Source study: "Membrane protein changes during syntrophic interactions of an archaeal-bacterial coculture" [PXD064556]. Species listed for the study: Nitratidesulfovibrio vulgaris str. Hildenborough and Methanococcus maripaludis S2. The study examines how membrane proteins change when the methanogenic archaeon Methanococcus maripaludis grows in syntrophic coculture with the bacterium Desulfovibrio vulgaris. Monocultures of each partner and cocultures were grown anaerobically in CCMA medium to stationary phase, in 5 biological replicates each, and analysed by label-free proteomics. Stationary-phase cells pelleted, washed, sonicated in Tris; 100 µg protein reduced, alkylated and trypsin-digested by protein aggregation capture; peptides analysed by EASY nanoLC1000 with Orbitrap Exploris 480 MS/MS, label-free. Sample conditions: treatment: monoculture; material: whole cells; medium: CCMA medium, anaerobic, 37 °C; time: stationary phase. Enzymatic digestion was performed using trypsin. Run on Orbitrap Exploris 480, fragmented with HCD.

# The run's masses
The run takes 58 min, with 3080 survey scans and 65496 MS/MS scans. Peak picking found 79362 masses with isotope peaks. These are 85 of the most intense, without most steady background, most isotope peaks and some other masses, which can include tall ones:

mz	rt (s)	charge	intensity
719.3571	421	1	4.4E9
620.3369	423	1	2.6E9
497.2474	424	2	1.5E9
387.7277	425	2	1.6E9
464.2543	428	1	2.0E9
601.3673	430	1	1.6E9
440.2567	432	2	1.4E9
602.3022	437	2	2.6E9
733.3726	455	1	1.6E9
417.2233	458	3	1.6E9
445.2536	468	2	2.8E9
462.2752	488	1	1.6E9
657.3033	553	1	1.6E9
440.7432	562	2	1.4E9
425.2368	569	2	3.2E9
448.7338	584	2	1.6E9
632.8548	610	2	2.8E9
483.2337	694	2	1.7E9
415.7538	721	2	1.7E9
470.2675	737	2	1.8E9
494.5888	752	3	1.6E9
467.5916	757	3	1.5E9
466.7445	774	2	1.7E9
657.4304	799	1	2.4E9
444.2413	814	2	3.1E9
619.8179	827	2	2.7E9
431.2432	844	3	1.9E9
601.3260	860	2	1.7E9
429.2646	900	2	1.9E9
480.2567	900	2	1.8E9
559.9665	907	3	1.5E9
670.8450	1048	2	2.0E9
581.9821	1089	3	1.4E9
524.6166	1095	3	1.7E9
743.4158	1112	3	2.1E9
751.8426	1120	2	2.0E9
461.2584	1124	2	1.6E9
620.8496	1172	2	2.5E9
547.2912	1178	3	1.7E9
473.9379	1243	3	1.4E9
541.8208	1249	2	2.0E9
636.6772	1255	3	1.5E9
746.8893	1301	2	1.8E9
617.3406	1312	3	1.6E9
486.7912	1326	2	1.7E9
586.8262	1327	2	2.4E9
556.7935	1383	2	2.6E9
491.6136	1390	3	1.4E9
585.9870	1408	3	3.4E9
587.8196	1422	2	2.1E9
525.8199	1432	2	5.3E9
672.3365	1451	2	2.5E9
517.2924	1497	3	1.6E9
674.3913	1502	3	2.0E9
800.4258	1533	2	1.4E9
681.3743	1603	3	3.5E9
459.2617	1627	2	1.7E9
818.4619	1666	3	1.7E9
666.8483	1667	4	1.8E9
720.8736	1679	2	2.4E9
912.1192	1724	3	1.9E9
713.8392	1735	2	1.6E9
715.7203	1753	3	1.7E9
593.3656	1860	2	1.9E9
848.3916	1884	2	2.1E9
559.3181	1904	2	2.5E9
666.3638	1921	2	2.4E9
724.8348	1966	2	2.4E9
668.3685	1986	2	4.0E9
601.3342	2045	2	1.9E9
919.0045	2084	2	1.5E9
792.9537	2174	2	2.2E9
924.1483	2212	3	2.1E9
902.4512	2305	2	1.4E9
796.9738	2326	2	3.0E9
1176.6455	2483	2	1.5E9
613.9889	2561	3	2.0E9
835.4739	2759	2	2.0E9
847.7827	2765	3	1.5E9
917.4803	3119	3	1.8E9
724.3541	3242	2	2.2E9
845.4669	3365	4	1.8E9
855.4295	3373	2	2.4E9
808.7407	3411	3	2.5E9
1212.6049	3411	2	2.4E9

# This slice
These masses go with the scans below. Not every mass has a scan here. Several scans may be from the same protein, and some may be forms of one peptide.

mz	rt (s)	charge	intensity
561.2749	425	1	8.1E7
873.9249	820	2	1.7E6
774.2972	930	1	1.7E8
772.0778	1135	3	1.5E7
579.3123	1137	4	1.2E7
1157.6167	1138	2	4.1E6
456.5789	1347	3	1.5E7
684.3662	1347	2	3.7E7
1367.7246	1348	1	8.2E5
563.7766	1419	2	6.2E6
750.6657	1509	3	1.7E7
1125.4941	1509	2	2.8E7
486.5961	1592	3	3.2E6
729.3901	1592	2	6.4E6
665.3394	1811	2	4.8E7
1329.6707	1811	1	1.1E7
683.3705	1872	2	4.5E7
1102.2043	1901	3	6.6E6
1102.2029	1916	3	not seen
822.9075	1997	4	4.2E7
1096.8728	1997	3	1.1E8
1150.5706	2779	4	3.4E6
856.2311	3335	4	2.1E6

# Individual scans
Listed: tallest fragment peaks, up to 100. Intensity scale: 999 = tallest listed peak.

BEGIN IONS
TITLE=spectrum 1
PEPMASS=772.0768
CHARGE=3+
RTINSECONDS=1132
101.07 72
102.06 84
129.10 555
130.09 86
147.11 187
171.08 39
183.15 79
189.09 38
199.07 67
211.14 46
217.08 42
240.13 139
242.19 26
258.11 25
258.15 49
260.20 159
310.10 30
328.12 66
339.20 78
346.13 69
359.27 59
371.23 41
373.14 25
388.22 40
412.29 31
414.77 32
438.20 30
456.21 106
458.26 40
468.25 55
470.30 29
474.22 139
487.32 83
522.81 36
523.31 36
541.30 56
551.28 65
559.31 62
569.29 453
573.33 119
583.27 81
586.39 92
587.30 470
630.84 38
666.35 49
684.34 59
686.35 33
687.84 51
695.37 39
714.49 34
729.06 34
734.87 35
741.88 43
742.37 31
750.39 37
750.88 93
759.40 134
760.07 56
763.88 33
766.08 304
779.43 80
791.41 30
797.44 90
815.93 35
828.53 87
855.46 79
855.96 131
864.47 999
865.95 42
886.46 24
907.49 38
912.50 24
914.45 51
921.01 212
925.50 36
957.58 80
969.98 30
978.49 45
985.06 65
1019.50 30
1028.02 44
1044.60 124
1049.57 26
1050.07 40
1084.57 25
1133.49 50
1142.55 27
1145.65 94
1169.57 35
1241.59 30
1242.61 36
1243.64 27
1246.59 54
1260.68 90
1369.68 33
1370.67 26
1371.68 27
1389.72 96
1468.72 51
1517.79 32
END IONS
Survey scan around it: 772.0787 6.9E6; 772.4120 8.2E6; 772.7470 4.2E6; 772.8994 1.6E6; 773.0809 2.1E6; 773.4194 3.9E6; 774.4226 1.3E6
Candidate peptides:
  ESEKIPIQEDTSENKVQVIK [very strong]
Annotated peaks: 864.47 = y15++; 129.10 = y1-H2O; 587.30 = b5; 569.29 = b5-H2O; 766.08 = precursor-H2O+++; 921.01 = y16++; 147.11 = y1; 260.20 = y2; 240.13 = int. EK-H2O; 474.22 = b4; 759.40 = y13++; 855.96 = y15-NH3++; 1044.60 = y9; 573.33 = y10++; 456.21 = b4-H2O; 1389.72 = y12; 1145.65 = y10; 750.88 = y13-NH3++; 586.39 = y5; 1260.68 = y11; 797.44 = b7; 828.53 = y7; 130.09 = y1-NH3; 102.06 = a1; 487.32 = y4; 583.27 = int. PIQED; 779.43 = b7-H2O; 957.58 = y8; 855.46 = y15-H2O++; 183.15 = int. IP-CO; 339.20 = int. PIQ; 101.07 = Imm-Q; 346.13 = b3; 199.07 = b2-H2O; 328.12 = b3-H2O; 985.06 = y17++; 559.31 = a5; 359.27 = y3; 468.25 = int. PIQE; 914.45 = b16++; 666.35 = b6-H2O; 258.15 = int. EK; 211.14 = int. IP; 978.49 = b17++; 1028.02 = b18++; 217.08 = b2; 371.23 = int. EKI; 1050.07 = y18++ iso1; 458.26 = int. SEKI; 695.37 = y12++; 630.84 = y11++; 189.09 = a2; 907.49 = b8-H2O; 750.39 = y13-H2O++; 925.50 = b8; 523.31 = y9++ iso1; 522.81 = y9++; 815.93 = y14++; 1169.57 = b10; 714.49 = y6; 729.06 = y19+++; 686.35 = y12-H2O++; 1517.79 = y13; 414.77 = y7++; 1019.50 = b18-NH3++; 969.98 = b17-NH3++; 470.30 = y4-NH3; 242.19 = y2-H2O; 1049.57 = y18++; 258.11 = int. QE; 1084.57 = b19++; 373.14 = int. QED; 912.50 = y16-NH3++
Likely also present: GIKIEDDDIASPSGK (2+), giving 388.22 = y4; 412.29 = b4; 1133.49 = y11; 1246.59 = y12

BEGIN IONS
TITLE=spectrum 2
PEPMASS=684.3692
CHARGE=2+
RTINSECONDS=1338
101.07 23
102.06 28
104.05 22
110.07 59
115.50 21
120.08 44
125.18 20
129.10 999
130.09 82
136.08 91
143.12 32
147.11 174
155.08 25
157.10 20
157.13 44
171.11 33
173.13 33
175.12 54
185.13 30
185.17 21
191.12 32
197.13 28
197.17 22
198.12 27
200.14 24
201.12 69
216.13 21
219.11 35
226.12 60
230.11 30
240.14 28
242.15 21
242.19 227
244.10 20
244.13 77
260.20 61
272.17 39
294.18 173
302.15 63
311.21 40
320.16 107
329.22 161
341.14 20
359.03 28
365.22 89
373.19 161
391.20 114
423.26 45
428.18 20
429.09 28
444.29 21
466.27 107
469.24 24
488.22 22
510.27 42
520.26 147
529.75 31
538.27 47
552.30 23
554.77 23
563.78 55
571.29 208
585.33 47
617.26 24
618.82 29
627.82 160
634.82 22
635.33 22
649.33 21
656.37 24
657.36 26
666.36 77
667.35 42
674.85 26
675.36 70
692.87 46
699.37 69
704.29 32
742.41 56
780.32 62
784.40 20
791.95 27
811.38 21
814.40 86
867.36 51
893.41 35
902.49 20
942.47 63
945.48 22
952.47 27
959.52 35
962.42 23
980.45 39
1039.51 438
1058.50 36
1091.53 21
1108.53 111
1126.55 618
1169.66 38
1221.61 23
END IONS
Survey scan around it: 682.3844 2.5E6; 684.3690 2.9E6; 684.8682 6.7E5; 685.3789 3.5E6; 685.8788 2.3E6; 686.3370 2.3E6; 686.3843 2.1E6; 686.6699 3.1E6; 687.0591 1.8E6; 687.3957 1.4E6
Candidate peptides:
  IKSPQDFEYIK [very strong]
Annotated peaks: 129.10 = y1-H2O; 1126.55 = y9; 1039.51 = y8; 242.19 = b2; 147.11 = y1; 329.22 = b3; 627.82 = y10++; 520.26 = y8++; 1108.53 = b9; 136.08 = Imm-Y; 814.40 = y6; 130.09 = y1-NH3; 675.36 = precursor-H2O++; 699.37 = y5; 942.47 = y7; 780.32 = int. PQDFEY; 260.20 = y2; 226.12 = int. PQ; 563.78 = y9++; 423.26 = y3; 120.08 = Imm-F; 311.21 = b3-H2O; 618.82 = y10-H2O++; 102.06 = Imm-E; 198.12 = int. PQ-CO; 617.26 = int. PQDFE; 554.77 = b9++; 1221.61 = b10; 101.07 = Imm-Q; 552.30 = y4; 216.13 = int. KS; 428.18 = int. SPQD

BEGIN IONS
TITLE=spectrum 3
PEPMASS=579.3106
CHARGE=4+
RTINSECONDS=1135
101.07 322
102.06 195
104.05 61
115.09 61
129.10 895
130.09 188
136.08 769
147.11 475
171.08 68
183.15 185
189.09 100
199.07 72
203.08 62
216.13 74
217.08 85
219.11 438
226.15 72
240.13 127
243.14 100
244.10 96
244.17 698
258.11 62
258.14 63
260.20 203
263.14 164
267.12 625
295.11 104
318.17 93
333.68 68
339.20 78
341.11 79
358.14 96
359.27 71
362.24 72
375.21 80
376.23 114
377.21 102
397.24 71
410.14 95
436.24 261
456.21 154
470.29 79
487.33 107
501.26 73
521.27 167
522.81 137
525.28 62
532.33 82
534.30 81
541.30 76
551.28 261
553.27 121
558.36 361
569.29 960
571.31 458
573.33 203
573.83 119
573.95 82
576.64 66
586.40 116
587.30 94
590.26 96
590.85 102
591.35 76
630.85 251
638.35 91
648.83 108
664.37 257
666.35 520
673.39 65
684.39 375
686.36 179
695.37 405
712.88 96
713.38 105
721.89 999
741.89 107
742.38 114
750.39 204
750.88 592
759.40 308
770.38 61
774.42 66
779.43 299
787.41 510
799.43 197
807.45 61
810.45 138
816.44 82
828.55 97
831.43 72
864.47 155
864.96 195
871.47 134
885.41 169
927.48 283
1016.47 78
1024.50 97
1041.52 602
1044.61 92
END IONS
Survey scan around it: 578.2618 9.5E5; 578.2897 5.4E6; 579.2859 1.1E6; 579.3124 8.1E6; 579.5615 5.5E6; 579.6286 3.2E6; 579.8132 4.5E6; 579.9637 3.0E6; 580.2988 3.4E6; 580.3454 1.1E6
The same neutral mass as scan 1, in a different charge state and at about the same time. Recurring here: that scan's y5, y9, y9++, y10++, y11++, y12++, y13++ and y15++.
Candidate peptides:
  ESEKIPIQEDTSENKVQVIK [very strong]
Annotated peaks: 569.29 = b5-H2O; 129.10 = y1-H2O; 244.17 = y4++; 750.88 = y13-NH3++; 666.35 = b6-H2O; 147.11 = y1; 695.37 = y12++; 101.07 = Imm-Q; 759.40 = y13++; 779.43 = b7-H2O; 630.85 = y11++; 750.39 = y13-H2O++; 260.20 = y2; 573.33 = y10++; 864.96 = y15++ iso1; 102.06 = a1; 130.09 = y1-NH3; 686.36 = y12-H2O++; 864.47 = y15++; 456.21 = b4-H2O; 522.81 = y9++; 586.40 = y5; 487.33 = y4; 189.09 = a2; 587.30 = b5; 1044.61 = y9; 217.08 = b2; 339.20 = int. PIQ; 199.07 = b2-H2O; 359.27 = y3; 333.68 = b6-H2O++; 576.64 = y15+++
Likely also present: YMDFIEKHDPVSKK (3+), giving 295.11 = b2; 362.24 = y3; 410.14 = b3; 558.36 = y5; 673.39 = y6; 810.45 = y7

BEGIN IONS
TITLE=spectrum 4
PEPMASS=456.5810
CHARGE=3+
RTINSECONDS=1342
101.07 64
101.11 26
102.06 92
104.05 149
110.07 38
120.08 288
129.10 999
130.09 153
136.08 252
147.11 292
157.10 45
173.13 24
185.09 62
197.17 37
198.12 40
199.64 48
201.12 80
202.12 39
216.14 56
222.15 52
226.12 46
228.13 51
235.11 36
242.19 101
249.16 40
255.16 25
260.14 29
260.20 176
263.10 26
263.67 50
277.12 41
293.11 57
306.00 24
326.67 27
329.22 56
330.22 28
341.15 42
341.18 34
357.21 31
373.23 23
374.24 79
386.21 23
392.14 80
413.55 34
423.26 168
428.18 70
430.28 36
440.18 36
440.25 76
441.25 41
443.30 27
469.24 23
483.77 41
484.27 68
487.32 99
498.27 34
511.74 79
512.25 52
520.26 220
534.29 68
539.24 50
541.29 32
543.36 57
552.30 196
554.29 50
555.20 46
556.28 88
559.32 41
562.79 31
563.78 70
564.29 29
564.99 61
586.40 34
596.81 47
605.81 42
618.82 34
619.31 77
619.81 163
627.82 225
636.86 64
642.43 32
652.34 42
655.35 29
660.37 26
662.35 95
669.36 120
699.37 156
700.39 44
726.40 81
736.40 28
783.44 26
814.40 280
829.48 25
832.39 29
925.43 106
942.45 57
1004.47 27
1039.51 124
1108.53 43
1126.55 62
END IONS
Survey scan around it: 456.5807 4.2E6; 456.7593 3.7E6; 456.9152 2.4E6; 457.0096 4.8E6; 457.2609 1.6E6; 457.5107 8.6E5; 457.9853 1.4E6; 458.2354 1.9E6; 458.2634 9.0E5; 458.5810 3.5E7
Same neutral mass as scan 2, at another charge and at about the same time. Shared peaks include scan 2's y4, y5, y6, y8, y8++, y9, y9++ and y10++.
Candidate peptides:
  IKSPQDFEYIK [very strong]
Annotated peaks: 129.10 = y1-H2O; 147.11 = y1; 120.08 = Imm-F; 814.40 = y6; 136.08 = Imm-Y; 627.82 = y10++; 520.26 = y8++; 552.30 = y4; 260.20 = y2; 423.26 = y3; 699.37 = y5; 130.09 = y1-NH3; 1039.51 = y8; 669.36 = b6; 925.43 = y7-NH3; 242.19 = b2; 102.06 = Imm-E; 511.74 = y8-NH3++; 619.31 = y10-NH3++; 428.18 = int. SPQD; 563.78 = y9++; 534.29 = y4-H2O; 101.07 = Imm-Q; 185.09 = int. SP; 1126.55 = y9; 293.11 = int. EY; 216.14 = int. KS; 329.22 = b3; 226.12 = int. PQ; 157.10 = int. SP-CO; 1108.53 = b9; 341.15 = int. PQD; 652.34 = b6-NH3; 277.12 = int. FE; 441.25 = int. KSPQ; 198.12 = int. PQ-CO; 235.11 = int. DF-CO; 440.18 = int. FEY; 341.18 = y5-H2O++; 618.82 = y10-H2O++; 326.67 = b6-NH3++; 101.11 = Imm-K; 263.10 = int. DF
Likely also present: MKLKIEDHENVLNLK (4+), giving 260.14 = b2; 373.23 = b3; 374.24 = y3; 487.32 = y4; 586.40 = y5; 829.48 = y7

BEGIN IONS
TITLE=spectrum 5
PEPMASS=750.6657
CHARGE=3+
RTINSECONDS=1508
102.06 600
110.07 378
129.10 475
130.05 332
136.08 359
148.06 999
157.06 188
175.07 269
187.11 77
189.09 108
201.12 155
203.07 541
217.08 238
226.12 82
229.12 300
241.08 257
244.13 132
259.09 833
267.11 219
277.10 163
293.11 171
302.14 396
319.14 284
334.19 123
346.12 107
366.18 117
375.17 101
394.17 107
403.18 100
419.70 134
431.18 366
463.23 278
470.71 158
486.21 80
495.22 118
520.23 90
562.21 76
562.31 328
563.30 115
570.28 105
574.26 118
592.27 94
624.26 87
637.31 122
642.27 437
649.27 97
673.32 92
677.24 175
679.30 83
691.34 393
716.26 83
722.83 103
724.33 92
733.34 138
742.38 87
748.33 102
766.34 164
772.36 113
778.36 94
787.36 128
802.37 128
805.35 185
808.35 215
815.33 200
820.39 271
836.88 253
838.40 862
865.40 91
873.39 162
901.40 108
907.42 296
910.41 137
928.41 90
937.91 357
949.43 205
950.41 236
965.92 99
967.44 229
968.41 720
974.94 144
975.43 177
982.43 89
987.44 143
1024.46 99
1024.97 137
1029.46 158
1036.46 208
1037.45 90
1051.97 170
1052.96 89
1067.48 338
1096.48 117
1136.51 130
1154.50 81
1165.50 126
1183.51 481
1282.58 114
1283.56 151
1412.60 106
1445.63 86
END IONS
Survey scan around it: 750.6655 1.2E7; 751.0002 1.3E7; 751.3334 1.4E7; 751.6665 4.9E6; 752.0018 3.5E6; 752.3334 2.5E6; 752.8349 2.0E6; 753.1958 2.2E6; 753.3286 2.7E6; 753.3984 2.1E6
Candidate peptides:
  SDVEMDKYVSEEPVHEVEE [very strong]
Annotated peaks: 148.06 = y1; 838.40 = y7; 259.09 = y2-H2O; 968.41 = b8; 102.06 = Imm-E; 203.07 = b2; 1183.51 = y10; 642.27 = y5; 302.14 = b3; 691.34 = int. PVHEVE; 110.07 = Imm-H; 431.18 = b4; 136.08 = Imm-Y; 937.91 = b16++; 1067.48 = b9; 130.05 = y1-H2O; 229.12 = int. VE; 463.23 = int. EPVH; 820.39 = y7-H2O; 175.07 = a2; 217.08 = int. SE; 950.41 = b8-H2O; 967.44 = y8; 267.11 = int. HE; 949.43 = y8-H2O; 805.35 = b7; 677.24 = b6; 1051.97 = b18++; 277.10 = y2; 873.39 = b15++; 201.12 = int. VE-CO; 1283.56 = b11; 974.94 = y16++; 987.44 = b17++; 910.41 = y15++; 1024.97 = y17++ iso1; 419.70 = y7++; 244.13 = int. DK; 1136.51 = b10-H2O; 1165.50 = y10-H2O; 334.19 = int. PVH; 495.22 = int. HEVE; 1096.48 = y9; 366.18 = int. VHE; 1282.58 = y11; 901.40 = y15-H2O++; 189.09 = int. SE-CO; 346.12 = int. SEE; 394.17 = b7-H2O++; 1412.60 = b12; 375.17 = int. MDK; 403.18 = b7++; 965.92 = y16-H2O++; 1024.46 = y17++; 778.36 = y13-H2O++; 624.26 = y5-H2O; 1445.63 = y12; 1154.50 = b10; 187.11 = int. VS; 562.21 = b5

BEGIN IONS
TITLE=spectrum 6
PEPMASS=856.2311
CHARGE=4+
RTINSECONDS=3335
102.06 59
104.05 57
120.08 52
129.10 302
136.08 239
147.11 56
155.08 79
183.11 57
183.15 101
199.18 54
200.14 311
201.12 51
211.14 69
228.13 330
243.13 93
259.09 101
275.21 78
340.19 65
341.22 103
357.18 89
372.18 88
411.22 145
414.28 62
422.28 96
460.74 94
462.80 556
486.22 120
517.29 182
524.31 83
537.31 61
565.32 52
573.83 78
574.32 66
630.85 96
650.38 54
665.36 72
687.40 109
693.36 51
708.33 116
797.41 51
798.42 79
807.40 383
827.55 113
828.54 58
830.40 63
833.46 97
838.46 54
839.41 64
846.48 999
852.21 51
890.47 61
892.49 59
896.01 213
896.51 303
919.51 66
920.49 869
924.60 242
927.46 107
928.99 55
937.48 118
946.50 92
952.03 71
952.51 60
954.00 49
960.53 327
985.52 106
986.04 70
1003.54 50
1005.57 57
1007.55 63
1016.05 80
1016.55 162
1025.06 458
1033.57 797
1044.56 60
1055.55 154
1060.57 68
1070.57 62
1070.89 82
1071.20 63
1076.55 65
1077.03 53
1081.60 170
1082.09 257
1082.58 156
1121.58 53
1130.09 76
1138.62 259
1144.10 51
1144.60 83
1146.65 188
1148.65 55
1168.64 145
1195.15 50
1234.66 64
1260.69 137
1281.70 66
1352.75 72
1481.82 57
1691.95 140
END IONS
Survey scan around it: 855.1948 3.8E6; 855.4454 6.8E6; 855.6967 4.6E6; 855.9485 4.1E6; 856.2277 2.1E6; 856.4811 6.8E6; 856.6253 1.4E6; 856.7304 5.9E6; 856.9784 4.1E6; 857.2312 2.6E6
Candidate peptides:
  NIVEHDVILINLEEVPIEAIIKEFNDFKK [strong]
Annotated peaks: 846.48 = y14++; 920.49 = b8; 1033.57 = b9; 1025.06 = y17++; 807.40 = b7; 228.13 = b2; 960.53 = y16++; 200.14 = a2; 896.51 = y15++ iso1; 129.10 = y1-H2O; 1138.62 = y19++; 1082.09 = y18++ iso1; 896.01 = y15++; 1146.65 = b10; 517.29 = b9++; 1081.60 = y18++; 1016.55 = b9-NH3; 1055.55 = y8; 1168.64 = y9; 411.22 = int. PIEA; 1691.95 = y14; 1260.69 = b11; 486.22 = int. NLEE; 708.33 = b6; 687.40 = b12++; 927.46 = y7; 341.22 = int. LIN; 183.15 = int. PI-CO; 259.09 = int. EE; 422.28 = y3; 630.85 = b11++; 460.74 = b8++; 243.13 = int. LE; 357.18 = int. NLE; 372.18 = int. LEE; 524.31 = int. PIEAI; 1016.05 = y17-H2O++; 798.42 = y6; 573.83 = b10++; 275.21 = y2; 1352.75 = y11; 952.03 = y16-NH3++; 211.14 = int. PI; 537.31 = y4; 102.06 = Imm-E; 892.49 = a8; 147.11 = y1; 120.08 = Imm-F; 565.32 = b10-NH3++; 1195.15 = y20++

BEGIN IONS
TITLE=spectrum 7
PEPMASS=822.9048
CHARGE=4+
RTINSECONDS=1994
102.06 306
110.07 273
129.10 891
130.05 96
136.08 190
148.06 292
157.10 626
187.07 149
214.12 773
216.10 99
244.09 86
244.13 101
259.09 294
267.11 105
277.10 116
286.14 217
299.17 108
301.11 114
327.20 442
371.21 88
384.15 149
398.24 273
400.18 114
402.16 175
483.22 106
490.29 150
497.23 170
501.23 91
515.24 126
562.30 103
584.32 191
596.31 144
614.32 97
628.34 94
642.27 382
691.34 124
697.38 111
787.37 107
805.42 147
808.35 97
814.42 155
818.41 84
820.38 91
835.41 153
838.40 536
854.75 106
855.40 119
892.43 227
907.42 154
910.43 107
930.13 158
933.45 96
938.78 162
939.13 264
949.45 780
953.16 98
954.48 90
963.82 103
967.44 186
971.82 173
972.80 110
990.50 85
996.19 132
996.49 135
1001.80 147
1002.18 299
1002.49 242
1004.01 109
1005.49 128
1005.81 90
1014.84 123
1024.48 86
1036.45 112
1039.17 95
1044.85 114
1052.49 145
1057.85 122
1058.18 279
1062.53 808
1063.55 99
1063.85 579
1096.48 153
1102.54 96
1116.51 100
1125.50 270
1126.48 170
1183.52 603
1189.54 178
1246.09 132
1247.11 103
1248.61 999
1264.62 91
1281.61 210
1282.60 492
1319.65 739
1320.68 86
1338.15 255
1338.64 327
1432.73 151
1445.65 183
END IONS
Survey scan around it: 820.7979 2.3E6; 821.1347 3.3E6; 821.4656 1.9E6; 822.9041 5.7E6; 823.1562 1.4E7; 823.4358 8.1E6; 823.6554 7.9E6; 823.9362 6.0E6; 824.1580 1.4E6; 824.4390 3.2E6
Against scan 5, the neutral mass is about 1038.61 Da heavier. Shared peaks include that scan's y5, y7, y8, y9, y10, y11, y12 and y17++.
Candidate peptides:
  VGENTILAIKSDVEMDKYVSEEPVHEVEE [very strong]
Annotated peaks: 129.10 = a2; 157.10 = b2; 1183.52 = y10; 1063.85 = y28+++; 838.40 = y7; 1282.60 = y11; 642.27 = y5; 102.06 = Imm-E; 259.09 = y2-H2O; 148.06 = y1; 110.07 = Imm-H; 1125.50 = y19++; 1338.15 = y23++; 892.43 = y23+++; 286.14 = b3; 1281.61 = y22++; 136.08 = Imm-Y; 967.44 = y8; 1445.65 = y12; 1189.54 = y20++; 402.16 = int. GENT; 971.82 = b26+++; 930.13 = y24+++; 1096.48 = y9; 187.07 = int. GE; 596.31 = b6-H2O; 1246.09 = y21++; 277.10 = y2; 1044.85 = y27+++; 400.18 = b4; 301.11 = int. GEN; 1004.01 = b18++; 787.37 = y13++; 854.75 = y22+++; 483.22 = b5-H2O; 267.11 = int. HE; 562.30 = int. PVHEV; 963.82 = y25+++; 244.13 = int. DK; 1116.51 = y19-H2O++; 216.10 = int. NT; 614.32 = b6; 130.05 = y1-H2O; 501.23 = b5; 820.38 = y7-H2O; 1024.48 = y17++; 244.09 = int. EN; 818.41 = precursor-H2O++++

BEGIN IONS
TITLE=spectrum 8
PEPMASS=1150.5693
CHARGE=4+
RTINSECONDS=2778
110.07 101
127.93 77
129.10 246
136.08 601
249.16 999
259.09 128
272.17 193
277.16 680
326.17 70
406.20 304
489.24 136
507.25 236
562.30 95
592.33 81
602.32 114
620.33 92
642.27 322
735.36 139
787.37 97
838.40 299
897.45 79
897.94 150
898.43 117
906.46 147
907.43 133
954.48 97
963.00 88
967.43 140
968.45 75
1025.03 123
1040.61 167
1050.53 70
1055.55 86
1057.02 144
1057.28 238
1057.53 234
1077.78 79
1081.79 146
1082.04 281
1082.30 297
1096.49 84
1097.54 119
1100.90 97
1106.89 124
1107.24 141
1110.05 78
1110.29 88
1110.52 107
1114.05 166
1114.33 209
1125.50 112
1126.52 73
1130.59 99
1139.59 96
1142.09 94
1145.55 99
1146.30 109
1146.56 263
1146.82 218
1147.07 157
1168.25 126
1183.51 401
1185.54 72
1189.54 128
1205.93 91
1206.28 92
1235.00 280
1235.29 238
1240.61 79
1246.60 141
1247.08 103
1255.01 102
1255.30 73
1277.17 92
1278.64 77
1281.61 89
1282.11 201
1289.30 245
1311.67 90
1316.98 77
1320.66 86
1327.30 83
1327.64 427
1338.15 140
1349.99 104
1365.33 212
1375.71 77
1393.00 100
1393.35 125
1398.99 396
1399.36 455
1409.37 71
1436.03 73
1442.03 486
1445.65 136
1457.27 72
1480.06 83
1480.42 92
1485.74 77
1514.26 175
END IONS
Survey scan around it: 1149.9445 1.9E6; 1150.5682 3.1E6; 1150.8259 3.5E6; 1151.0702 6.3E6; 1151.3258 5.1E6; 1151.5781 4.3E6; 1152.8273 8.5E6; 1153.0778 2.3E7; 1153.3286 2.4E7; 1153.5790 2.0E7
Against scan 7, the neutral mass is about 1310.66 Da heavier. Shared peaks include that scan's y9, y10, y12, y13++, y19++, y20++, y22++ and y23++.
Candidate peptides:
  YLETLDYSLGRVGENTILAIKSDVEMDKYVSEEPVHEVEE [strong]
Annotated peaks: 249.16 = a2; 277.16 = b2; 136.08 = Imm-Y; 1183.51 = y10; 642.27 = y5; 406.20 = b3; 838.40 = y7; 1146.56 = precursor-NH3++++ iso1; 507.25 = b4; 1282.11 = y22++ iso1; 897.94 = b16-NH3++; 906.46 = b16++; 967.43 = y8; 1338.15 = y23++; 735.36 = b6; 489.24 = b4-H2O; 1445.65 = y12; 259.09 = y2-H2O; 1189.54 = y20++; 898.43 = b7; 602.32 = b5-H2O; 1125.50 = y19++; 1146.30 = precursor-NH3++++; 110.07 = Imm-H; 787.37 = y13++; 954.48 = b17-NH3++; 1139.59 = b30+++; 562.30 = int. PVHEV; 620.33 = b5; 1311.67 = b11; 1281.61 = y22++; 963.00 = b17++; 1096.49 = y9; 1327.30 = y35+++; 592.33 = a5; 897.45 = b16-H2O++; 326.17 = int. EPV

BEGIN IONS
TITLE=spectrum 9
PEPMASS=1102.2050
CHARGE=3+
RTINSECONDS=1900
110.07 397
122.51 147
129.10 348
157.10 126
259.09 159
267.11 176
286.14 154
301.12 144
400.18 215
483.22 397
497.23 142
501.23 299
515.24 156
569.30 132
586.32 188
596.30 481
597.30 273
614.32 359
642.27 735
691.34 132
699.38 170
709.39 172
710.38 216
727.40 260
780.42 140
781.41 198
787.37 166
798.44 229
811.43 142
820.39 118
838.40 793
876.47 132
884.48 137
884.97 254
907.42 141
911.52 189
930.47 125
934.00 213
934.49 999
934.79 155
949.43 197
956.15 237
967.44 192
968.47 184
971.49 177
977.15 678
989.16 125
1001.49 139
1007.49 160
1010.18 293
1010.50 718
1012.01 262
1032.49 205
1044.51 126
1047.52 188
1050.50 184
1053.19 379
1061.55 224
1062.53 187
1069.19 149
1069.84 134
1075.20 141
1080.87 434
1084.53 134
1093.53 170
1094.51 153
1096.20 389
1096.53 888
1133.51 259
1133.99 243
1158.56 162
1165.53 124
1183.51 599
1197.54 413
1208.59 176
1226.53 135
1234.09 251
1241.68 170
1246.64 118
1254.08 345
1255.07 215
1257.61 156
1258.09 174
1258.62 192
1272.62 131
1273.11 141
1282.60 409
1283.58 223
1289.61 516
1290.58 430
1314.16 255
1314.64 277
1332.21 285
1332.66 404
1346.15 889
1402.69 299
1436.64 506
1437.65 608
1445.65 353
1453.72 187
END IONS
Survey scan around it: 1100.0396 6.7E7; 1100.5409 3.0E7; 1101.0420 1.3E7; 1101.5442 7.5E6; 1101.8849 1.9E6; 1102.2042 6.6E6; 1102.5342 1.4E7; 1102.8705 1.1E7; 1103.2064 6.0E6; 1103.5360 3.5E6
Compared with scan 7, this peptide measures about 16.00 Da heavier. Recurring here: that scan's b6, y5, y7, y8, y10, y11, y12 and y13++. Shifted by that mass, divided by the ion's charge: that scan's b18++ to 1012.01, y19++ to 1133.51, y20++ to 1197.54, y21++ to 1254.08, y22++ to 1289.61.
Candidate peptides:
  VGENTILAIKSDVEM[+15.9949]DKYVSEEPVHEVEE [very strong]
Annotated peaks: 1346.15 = y23++; 1096.53 = precursor-NH3+++; 838.40 = y7; 642.27 = y5; 1183.51 = y10; 1289.61 = y22++; 596.30 = b6-H2O; 1080.87 = precursor-CH4SO+++; 1197.54 = y20++; 1282.60 = y11; 110.07 = Imm-H; 483.22 = b5-H2O; 1096.20 = precursor-H2O+++; 614.32 = b6; 1445.65 = y12; 129.10 = a2; 1254.08 = y21++; 1402.69 = y24++; 501.23 = b5; 597.30 = b6-NH3; 1012.01 = b18++; 727.40 = b7; 1133.51 = y19++; 1234.09 = b22++; 798.44 = b8; 1061.55 = b19++; 710.38 = b7-NH3; 400.18 = b4; 781.41 = b8-NH3; 949.43 = y8-H2O; 967.44 = y8; 911.52 = b9; 586.32 = a6; 267.11 = int. HE; 709.39 = b7-H2O; 1241.68 = b12; 787.37 = y13++; 259.09 = y2-H2O; 286.14 = b3; 301.12 = int. GEN; 780.42 = b8-H2O; 691.34 = int. PVHEVE; 157.10 = b2; 930.47 = b17++; 820.39 = y7-H2O

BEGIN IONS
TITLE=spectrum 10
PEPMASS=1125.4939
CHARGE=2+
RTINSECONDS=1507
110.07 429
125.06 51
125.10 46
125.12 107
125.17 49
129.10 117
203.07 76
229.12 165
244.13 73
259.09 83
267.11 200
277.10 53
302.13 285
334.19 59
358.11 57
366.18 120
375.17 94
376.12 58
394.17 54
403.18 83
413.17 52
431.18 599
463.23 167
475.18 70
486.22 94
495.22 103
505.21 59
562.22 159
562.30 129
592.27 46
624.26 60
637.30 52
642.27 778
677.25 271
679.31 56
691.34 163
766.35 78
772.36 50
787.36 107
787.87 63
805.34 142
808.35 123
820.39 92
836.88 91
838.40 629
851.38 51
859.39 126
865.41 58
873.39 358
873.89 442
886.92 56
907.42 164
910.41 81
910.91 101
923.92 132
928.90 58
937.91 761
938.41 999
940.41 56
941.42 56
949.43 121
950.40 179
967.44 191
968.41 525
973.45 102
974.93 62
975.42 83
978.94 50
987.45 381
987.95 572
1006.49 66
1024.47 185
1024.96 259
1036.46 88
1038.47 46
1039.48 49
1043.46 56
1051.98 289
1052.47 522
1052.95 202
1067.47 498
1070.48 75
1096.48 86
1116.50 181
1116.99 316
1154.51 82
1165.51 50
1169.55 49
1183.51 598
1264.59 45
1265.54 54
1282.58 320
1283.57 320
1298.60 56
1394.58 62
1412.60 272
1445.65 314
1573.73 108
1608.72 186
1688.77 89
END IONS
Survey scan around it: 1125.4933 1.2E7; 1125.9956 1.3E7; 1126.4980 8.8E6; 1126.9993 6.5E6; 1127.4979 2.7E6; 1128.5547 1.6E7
Same neutral mass as scan 5, at another charge and at about the same time. Shared peaks include scan 5's y8, y9, y10, y11, y12, y15++, y16++ and y17++.
Candidate peptides:
  SDVEMDKYVSEEPVHEVEE [very strong]
Annotated peaks: 938.41 = b16++ iso1; 642.27 = y5; 937.91 = b16++; 838.40 = y7; 431.18 = b4; 1183.51 = y10; 987.95 = b17++ iso1; 968.41 = b8; 1067.47 = b9; 873.89 = b15++ iso1; 110.07 = Imm-H; 987.45 = b17++; 873.39 = b15++; 1282.58 = y11; 1116.99 = precursor-NH3++; 1445.65 = y12; 1051.98 = b18++; 302.13 = b3; 1412.60 = b12; 677.25 = b6; 1024.96 = y17++ iso1; 267.11 = int. HE; 967.44 = y8; 1608.72 = b14; 1024.47 = y17++; 1116.50 = precursor-H2O++; 950.40 = b8-H2O; 463.23 = int. EPVH; 229.12 = int. VE; 691.34 = int. PVHEVE; 562.22 = b5; 805.34 = b7; 562.30 = int. PVHEV; 949.43 = y8-H2O; 366.18 = int. VHE; 1573.73 = y13; 495.22 = int. HEVE; 910.91 = y15++ iso1; 375.17 = int. MDK; 820.39 = y7-H2O; 1688.77 = y14; 1096.48 = y9; 403.18 = a4; 259.09 = y2-H2O; 1154.51 = b10; 910.41 = y15++; 203.07 = b2; 244.13 = int. DK; 475.18 = int. DVEM; 974.93 = y16++; 1394.58 = b12-H2O; 624.26 = y5-H2O; 505.21 = y4; 334.19 = int. PVH; 376.12 = int. EMD; 928.90 = b16-H2O++; 358.11 = int. EMD-H2O; 1043.46 = b18-NH3++; 941.42 = a8 iso1; 940.41 = a8; 1265.54 = b11-H2O; 277.10 = y2; 413.17 = b4-H2O; 1165.51 = y10-H2O; 978.94 = b17-NH3++; 1039.48 = a9

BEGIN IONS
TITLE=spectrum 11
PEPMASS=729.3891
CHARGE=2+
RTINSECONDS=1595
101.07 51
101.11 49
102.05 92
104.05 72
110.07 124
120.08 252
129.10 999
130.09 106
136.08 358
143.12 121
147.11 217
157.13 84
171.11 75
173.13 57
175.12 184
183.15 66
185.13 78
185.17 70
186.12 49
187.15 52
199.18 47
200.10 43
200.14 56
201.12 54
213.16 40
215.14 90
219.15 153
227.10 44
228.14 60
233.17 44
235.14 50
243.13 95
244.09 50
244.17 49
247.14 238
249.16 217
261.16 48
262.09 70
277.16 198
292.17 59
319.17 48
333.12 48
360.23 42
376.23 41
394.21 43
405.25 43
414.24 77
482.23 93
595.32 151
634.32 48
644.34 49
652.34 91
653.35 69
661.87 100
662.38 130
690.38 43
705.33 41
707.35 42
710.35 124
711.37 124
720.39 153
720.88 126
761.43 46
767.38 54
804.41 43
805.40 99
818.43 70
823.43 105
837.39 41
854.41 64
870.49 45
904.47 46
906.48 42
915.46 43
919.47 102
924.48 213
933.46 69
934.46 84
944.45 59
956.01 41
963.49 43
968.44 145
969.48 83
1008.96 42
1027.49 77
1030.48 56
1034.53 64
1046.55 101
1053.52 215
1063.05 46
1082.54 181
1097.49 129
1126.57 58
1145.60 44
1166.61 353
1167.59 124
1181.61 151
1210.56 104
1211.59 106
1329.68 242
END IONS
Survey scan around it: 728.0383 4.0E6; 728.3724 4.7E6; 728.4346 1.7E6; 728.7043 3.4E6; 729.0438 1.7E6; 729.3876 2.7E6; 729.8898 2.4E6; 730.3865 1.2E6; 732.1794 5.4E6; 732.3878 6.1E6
Candidate peptides:
  KYLETLDYSLGR [very strong]
Annotated peaks: 136.08 = Imm-Y; 1166.61 = y10; 1329.68 = y11; 1053.52 = y9; 924.48 = y8; 175.12 = y1; 595.32 = y5; 720.88 = precursor-NH3++; 710.35 = y6; 823.43 = y7; 102.05 = Imm-E; 292.17 = b2; 101.11 = a1; 405.25 = b3; 906.48 = y8-H2O
Likely also present: YLVYTTEEQLAK (2+), giving 147.11 = y1; 277.16 = b2; 376.23 = b3; 818.43 = y7; 1082.54 = y9; 1181.61 = y10

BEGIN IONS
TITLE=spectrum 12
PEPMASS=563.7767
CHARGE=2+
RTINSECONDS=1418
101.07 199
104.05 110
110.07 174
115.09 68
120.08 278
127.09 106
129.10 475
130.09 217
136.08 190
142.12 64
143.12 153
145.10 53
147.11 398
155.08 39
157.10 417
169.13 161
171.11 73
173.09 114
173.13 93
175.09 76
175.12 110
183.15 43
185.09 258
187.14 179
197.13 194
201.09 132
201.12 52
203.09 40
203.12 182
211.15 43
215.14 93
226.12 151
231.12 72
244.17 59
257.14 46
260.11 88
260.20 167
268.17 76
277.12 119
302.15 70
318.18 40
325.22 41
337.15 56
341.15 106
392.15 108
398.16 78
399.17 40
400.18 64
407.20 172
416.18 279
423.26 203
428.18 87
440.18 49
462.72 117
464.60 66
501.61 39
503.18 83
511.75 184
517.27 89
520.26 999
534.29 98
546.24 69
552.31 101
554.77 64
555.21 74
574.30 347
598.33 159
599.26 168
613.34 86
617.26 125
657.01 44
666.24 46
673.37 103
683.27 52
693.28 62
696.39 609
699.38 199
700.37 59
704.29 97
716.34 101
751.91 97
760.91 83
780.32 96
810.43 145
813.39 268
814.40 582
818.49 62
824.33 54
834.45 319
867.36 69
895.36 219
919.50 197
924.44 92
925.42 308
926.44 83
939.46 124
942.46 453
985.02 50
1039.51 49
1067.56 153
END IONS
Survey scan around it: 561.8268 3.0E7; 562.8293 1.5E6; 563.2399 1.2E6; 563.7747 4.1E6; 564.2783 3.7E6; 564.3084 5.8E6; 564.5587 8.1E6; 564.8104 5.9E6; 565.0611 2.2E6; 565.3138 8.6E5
Relative to scan 4, the neutral mass is about 241.18 Da lighter. Recurring here: that scan's y1, y2, y3, y4, y5, y6, y8 and y8++. Moved by the same mass: that scan's b6 to 428.18 (b4 here), b9 to 867.36 (b7 here).
Candidate peptides:
  SPQDFEYIK [very strong]
Annotated peaks: 520.26 = y8++; 814.40 = y6; 129.10 = y1-H2O; 942.46 = y7; 157.10 = a2; 147.11 = y1; 925.42 = y7-NH3; 120.08 = Imm-F; 185.09 = b2; 130.09 = y1-NH3; 423.26 = y3; 101.07 = Imm-Q; 699.38 = y5; 136.08 = Imm-Y; 511.75 = y8-NH3++; 260.20 = y2; 617.26 = int. PQDFE; 462.72 = y7-H2O++; 392.15 = int. DFE; 341.15 = int. PQD; 552.31 = y4; 704.29 = b6; 780.32 = int. PQDFEY; 924.44 = y7-H2O; 428.18 = b4; 555.21 = int. DFEY; 867.36 = b7; 554.77 = precursor-H2O++; 400.18 = a4; 440.18 = int. FEY; 1039.51 = y8
Likely also present: LTAMGIFEPVKKEHVGPASSR (4+), giving 175.12 = y1; 215.14 = b2; 517.27 = y5; 574.30 = y6; 673.37 = y7; 810.43 = y8; 939.46 = y9; 1067.56 = y10

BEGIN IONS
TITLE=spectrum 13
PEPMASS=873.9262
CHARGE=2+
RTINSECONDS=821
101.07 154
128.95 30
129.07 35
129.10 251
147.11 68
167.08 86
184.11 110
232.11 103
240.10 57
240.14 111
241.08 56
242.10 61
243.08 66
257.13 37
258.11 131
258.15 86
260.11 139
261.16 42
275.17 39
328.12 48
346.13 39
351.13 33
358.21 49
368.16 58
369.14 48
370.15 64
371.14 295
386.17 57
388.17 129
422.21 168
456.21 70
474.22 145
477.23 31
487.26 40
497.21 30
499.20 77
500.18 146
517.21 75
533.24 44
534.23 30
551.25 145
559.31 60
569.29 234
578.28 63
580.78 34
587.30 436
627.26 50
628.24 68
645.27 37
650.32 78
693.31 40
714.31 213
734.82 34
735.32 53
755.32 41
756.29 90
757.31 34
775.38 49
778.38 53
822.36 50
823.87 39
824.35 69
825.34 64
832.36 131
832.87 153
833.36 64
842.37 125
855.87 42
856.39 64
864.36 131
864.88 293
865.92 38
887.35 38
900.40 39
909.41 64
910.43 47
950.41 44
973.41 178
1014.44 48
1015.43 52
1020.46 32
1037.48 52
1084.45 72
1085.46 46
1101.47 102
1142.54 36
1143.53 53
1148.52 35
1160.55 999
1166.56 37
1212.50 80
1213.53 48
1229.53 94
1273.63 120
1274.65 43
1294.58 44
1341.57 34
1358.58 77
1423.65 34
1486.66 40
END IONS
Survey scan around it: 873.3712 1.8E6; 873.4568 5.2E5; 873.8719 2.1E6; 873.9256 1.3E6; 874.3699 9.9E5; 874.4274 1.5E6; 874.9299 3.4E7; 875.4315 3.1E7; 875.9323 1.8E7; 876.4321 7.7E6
Relative to scan 1, this peptide measures about 567.37 Da lighter. The peaks in common include that scan's b3, b4, b5 and y1. Moved by the same mass: that scan's y7 to 261.16 (y2 here), y9 to 477.23 (y4 here), y10 to 578.28 (y5 here), y11 to 693.31 (y6 here), y12 to 822.36 (y7 here).
Candidate peptides:
  ESEKIPIQEDTSENK [very strong]
Annotated peaks: 1160.55 = y10; 587.30 = b5; 129.10 = y1-H2O; 569.29 = b5-H2O; 101.07 = Imm-Q; 474.22 = b4; 1273.63 = y11; 456.21 = b4-H2O; 147.11 = y1; 578.28 = y5; 559.31 = a5; 1143.53 = y10-NH3; 735.32 = b13-NH3++; 822.36 = y7; 328.12 = b3-H2O; 950.41 = y8; 261.16 = y2; 693.31 = y6; 346.13 = b3; 1142.54 = y10-H2O; 580.78 = y10++; 477.23 = y4
Likely also present: QMQEQQMQYEM[+15.9949]QK (2+), giving 260.11 = b2; 275.17 = y2; 388.17 = b3; 422.21 = y3; 517.21 = b4; 551.25 = y4; 645.27 = b5; 714.31 = y5; 842.37 = y6; 973.41 = y7; 1101.47 = y8; 1229.53 = y9; 1358.58 = y10

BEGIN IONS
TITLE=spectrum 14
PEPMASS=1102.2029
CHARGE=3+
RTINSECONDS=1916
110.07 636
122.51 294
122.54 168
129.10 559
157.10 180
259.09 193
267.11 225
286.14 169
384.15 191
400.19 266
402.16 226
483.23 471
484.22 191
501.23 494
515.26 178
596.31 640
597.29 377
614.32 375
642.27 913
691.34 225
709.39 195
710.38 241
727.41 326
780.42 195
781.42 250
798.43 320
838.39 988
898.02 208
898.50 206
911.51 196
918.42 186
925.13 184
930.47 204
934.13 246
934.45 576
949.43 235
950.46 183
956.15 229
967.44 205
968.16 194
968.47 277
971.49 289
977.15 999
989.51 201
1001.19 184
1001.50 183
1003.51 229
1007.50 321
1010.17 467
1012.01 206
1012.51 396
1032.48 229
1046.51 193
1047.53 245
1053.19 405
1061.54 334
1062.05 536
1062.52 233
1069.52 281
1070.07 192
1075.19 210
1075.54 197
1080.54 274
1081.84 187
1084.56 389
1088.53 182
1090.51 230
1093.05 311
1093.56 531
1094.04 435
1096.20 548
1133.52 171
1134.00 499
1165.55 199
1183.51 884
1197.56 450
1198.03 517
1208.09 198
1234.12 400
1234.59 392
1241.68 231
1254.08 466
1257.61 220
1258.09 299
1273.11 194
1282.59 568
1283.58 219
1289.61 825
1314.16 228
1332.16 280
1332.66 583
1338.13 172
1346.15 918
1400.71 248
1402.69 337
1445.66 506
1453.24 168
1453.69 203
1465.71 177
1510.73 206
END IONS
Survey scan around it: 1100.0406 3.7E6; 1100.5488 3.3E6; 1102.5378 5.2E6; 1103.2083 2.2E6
The same precursor as scan 9 and at about the same time. Recurring here: scan 9's y10, y11, y12, y20++, y21++, y22++, y23++ and y24++.
Candidate peptides:
  VGENTILAIKSDVEM[+15.9949]DKYVSEEPVHEVEE [very strong]
Annotated peaks: 838.39 = y7; 1346.15 = y23++; 642.27 = y5; 1183.51 = y10; 1289.61 = y22++; 596.31 = b6-H2O; 110.07 = Imm-H; 1332.66 = b24++ iso1; 1282.59 = y11; 129.10 = a2; 1096.20 = precursor-H2O+++; 1062.05 = b19++ iso1; 1445.66 = y12; 501.23 = b5; 483.23 = b5-H2O; 1254.08 = y21++; 1197.56 = y20++; 1234.12 = b22++; 1012.51 = b18++ iso1; 597.29 = b6-NH3; 614.32 = b6; 1402.69 = y24++; 1061.54 = b19++; 727.41 = b7; 798.43 = b8; 1332.16 = b24++; 400.19 = b4; 781.42 = b8-NH3; 1400.71 = b25++; 710.38 = b7-NH3; 949.43 = y8-H2O; 1241.68 = b12; 1003.51 = b18-NH3++; 402.16 = int. GENT; 691.34 = int. PVHEVE; 267.11 = int. HE; 1012.01 = b18++; 967.44 = y8; 930.47 = b17++; 1165.55 = y20-CH4SO++; 911.51 = b9; 780.42 = b8-H2O; 709.39 = b7-H2O; 259.09 = y2-H2O; 484.22 = y8++; 918.42 = y15++; 157.10 = b2; 286.14 = b3

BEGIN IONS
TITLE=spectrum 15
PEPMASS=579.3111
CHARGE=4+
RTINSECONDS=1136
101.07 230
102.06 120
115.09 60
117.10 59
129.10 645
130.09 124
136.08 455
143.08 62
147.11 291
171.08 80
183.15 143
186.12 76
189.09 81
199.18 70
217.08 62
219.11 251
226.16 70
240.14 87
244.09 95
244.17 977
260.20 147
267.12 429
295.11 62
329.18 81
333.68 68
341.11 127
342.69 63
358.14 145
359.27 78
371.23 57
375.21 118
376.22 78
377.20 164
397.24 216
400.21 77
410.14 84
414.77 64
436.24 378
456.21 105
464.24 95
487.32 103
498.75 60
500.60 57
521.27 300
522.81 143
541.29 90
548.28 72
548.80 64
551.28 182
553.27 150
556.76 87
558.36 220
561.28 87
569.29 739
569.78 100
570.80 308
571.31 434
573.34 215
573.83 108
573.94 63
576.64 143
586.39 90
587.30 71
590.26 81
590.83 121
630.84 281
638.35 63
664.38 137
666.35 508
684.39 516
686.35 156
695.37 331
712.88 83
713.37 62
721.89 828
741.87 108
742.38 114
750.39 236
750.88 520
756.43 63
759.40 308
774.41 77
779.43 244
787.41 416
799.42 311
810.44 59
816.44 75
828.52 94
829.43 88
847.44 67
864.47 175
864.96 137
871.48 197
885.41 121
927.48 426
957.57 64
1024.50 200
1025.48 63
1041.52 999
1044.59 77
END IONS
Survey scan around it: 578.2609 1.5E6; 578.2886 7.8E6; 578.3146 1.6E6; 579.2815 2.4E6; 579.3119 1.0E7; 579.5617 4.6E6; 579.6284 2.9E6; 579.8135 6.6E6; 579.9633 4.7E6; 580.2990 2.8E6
The same precursor as scan 3 and at about the same time. Shared peaks include scan 3's y9, y9++, y10++, y11++, y12++, y13++, y15++ and y15+++.
Candidate peptides:
  ESEKIPIQEDTSENKVQVIK [very strong]
Annotated peaks: 244.17 = y4++; 569.29 = b5-H2O; 129.10 = y1-H2O; 750.88 = y13-NH3++; 666.35 = b6-H2O; 695.37 = y12++; 759.40 = y13++; 147.11 = y1; 630.84 = y11++; 779.43 = b7-H2O; 750.39 = y13-H2O++; 101.07 = Imm-Q; 573.34 = y10++; 864.47 = y15++; 686.35 = y12-H2O++; 260.20 = y2; 522.81 = y9++; 576.64 = y15+++; 130.09 = y1-NH3; 102.06 = a1; 456.21 = b4-H2O; 487.32 = y4; 828.52 = y7; 586.39 = y5; 189.09 = a2; 359.27 = y3; 1044.59 = y9; 587.30 = b5; 333.68 = b6-H2O++; 414.77 = y7++; 957.57 = y8; 342.69 = b6++; 217.08 = b2; 371.23 = int. EKI

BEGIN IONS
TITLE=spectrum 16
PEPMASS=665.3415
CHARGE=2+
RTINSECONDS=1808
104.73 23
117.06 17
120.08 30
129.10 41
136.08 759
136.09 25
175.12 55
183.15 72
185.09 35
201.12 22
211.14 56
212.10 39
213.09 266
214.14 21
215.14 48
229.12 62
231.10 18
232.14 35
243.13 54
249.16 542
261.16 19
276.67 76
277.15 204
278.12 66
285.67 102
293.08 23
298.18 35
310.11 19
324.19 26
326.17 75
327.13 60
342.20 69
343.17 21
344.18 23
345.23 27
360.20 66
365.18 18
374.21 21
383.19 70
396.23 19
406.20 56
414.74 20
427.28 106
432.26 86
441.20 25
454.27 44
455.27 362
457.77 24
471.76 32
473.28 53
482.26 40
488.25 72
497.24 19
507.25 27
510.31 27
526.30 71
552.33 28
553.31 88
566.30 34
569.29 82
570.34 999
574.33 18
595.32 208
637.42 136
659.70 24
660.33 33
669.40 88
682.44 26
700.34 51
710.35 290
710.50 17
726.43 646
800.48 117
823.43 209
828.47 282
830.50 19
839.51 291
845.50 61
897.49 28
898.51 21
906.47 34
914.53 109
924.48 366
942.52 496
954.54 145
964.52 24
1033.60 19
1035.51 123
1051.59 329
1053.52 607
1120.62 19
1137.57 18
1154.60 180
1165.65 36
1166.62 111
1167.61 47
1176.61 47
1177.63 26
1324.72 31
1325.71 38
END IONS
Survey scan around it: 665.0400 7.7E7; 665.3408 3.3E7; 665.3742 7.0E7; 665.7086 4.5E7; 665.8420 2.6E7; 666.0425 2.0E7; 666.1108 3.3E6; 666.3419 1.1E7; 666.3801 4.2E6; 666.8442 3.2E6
Relative to scan 11, this peptide measures about 128.10 Da lighter. Shared peaks include that scan's y1, y5, y6, y7, y8 and y9. Moved by the same mass: that scan's b3 to 277.15 (b2 here).
Candidate peptides:
  YLETLDYSLGR [very strong]
Annotated peaks: 136.08 = Imm-Y; 1053.52 = y9; 249.16 = a2; 924.48 = y8; 710.35 = y6; 823.43 = y7; 595.32 = y5; 277.15 = b2; 1035.51 = y9-H2O; 432.26 = y4; 326.17 = int. LET-H2O; 406.20 = b3; 175.12 = y1; 232.14 = y2; 906.47 = y8-H2O; 345.23 = y3; 344.18 = int. LET
Likely also present: RQGIPLYNPDIGVPLGQR (3+), giving 360.20 = y3; 455.27 = b4; 473.28 = y4; 552.33 = b5; 570.34 = y5; 669.40 = y6; 726.43 = y7; 828.47 = b7; 839.51 = y8; 942.52 = b8; 954.54 = y9; 1051.59 = y10; 1154.60 = b10

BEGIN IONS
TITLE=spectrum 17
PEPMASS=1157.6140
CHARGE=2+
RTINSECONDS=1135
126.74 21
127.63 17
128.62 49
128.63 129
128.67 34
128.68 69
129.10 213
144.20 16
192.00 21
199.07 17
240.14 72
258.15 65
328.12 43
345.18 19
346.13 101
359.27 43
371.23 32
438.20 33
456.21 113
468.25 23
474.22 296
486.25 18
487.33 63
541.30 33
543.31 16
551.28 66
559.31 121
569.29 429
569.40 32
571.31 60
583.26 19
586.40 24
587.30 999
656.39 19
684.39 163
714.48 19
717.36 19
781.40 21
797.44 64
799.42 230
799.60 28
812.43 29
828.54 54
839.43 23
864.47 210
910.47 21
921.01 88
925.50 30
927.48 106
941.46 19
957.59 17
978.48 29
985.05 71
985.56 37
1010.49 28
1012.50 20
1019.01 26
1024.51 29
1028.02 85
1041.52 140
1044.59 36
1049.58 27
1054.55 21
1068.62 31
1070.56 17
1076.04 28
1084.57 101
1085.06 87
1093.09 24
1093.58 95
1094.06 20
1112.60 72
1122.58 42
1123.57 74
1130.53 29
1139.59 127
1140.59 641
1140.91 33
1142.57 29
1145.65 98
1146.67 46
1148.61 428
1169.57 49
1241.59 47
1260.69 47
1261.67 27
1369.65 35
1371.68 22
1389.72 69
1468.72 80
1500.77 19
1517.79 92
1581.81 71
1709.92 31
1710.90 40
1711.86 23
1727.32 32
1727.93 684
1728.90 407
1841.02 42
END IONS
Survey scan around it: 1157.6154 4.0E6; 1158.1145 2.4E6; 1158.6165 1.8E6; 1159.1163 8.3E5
Same neutral mass as scan 3, in a different charge state and at about the same time. Recurring here: that scan's b5, y3, y4, y5, y9 and y15++.
Candidate peptides:
  ESEKIPIQEDTSENKVQVIK [very strong]
Annotated peaks: 587.30 = b5; 1727.93 = y15; 569.29 = b5-H2O; 1148.61 = precursor-H2O++; 474.22 = b4; 129.10 = y1-H2O; 864.47 = y15++; 559.31 = a5; 456.21 = b4-H2O; 346.13 = b3; 1084.57 = b19++; 1145.65 = y10; 1517.79 = y13; 921.01 = y16++; 1028.02 = b18++; 240.14 = int. EK-H2O; 985.05 = y17++; 1389.72 = y12; 258.15 = int. EK; 797.44 = b7; 487.33 = y4; 828.54 = y7; 1169.57 = b10; 1260.69 = y11; 328.12 = b3-H2O; 359.27 = y3; 1841.02 = y16; 1710.90 = y15-NH3; 1044.59 = y9; 371.23 = int. EKI; 1709.92 = y15-H2O; 925.50 = b8; 978.48 = b17++; 1076.04 = b19-NH3++; 1049.58 = y18++; 1019.01 = b18-H2O++; 586.40 = y5; 1093.09 = y19++; 468.25 = int. PIQE; 1054.55 = b9; 1500.77 = y13-NH3; 714.48 = y6; 345.18 = int. SEK; 957.59 = y8; 199.07 = b2-H2O

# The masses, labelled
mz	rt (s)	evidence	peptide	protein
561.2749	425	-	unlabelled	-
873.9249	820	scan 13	ESEKIPIQEDTSENK	Conserved hypothetical Archael protein (Q6LX20)
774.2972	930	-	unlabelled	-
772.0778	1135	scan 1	ESEKIPIQEDTSENKVQVIK	Conserved hypothetical Archael protein (Q6LX20)
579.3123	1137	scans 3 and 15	ESEKIPIQEDTSENKVQVIK	Conserved hypothetical Archael protein (Q6LX20)
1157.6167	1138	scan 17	ESEKIPIQEDTSENKVQVIK	Conserved hypothetical Archael protein (Q6LX20)
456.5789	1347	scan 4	IKSPQDFEYIK	Conserved hypothetical Archael protein (Q6LX20)
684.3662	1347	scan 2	IKSPQDFEYIK	Conserved hypothetical Archael protein (Q6LX20)
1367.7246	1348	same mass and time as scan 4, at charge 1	IKSPQDFEYIK	Conserved hypothetical Archael protein (Q6LX20)
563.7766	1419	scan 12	SPQDFEYIK	Conserved hypothetical Archael protein (Q6LX20)
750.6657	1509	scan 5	SDVEMDKYVSEEPVHEVEE	Conserved hypothetical Archael protein (Q6LX20)
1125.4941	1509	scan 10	SDVEMDKYVSEEPVHEVEE	Conserved hypothetical Archael protein (Q6LX20)
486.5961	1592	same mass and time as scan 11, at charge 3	KYLETLDYSLGR	Conserved hypothetical Archael protein (Q6LX20)
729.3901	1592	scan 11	KYLETLDYSLGR	Conserved hypothetical Archael protein (Q6LX20)
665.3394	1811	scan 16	YLETLDYSLGR	Conserved hypothetical Archael protein (Q6LX20)
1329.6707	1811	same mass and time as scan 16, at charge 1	YLETLDYSLGR	Conserved hypothetical Archael protein (Q6LX20)
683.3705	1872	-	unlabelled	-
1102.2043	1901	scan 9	VGENTILAIKSDVEM[+15.9949]DKYVSEEPVHEVEE	Conserved hypothetical Archael protein (Q6LX20)
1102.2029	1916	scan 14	VGENTILAIKSDVEM[+15.9949]DKYVSEEPVHEVEE	Conserved hypothetical Archael protein (Q6LX20)
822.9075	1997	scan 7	VGENTILAIKSDVEMDKYVSEEPVHEVEE	Conserved hypothetical Archael protein (Q6LX20)
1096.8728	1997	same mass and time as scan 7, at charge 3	VGENTILAIKSDVEMDKYVSEEPVHEVEE	Conserved hypothetical Archael protein (Q6LX20)
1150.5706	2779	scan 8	YLETLDYSLGRVGENTILAIKSDVEMDKYVSEEPVHEVEE	Conserved hypothetical Archael protein (Q6LX20)
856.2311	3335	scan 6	NIVEHDVILINLEEVPIEAIIKEFNDFKK	Conserved hypothetical Archael protein (Q6LX20)

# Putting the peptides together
- Scans 1, 2, 3, 4, 5, 6, 7, 8, 9, 10, 11, 12, 13, 14, 15, 16 and 17: 10 peptides of Conserved hypothetical Archael protein (MMP1533, Q6LX20). These scans cover residues 40-59 and 71-150 of its 150 residues.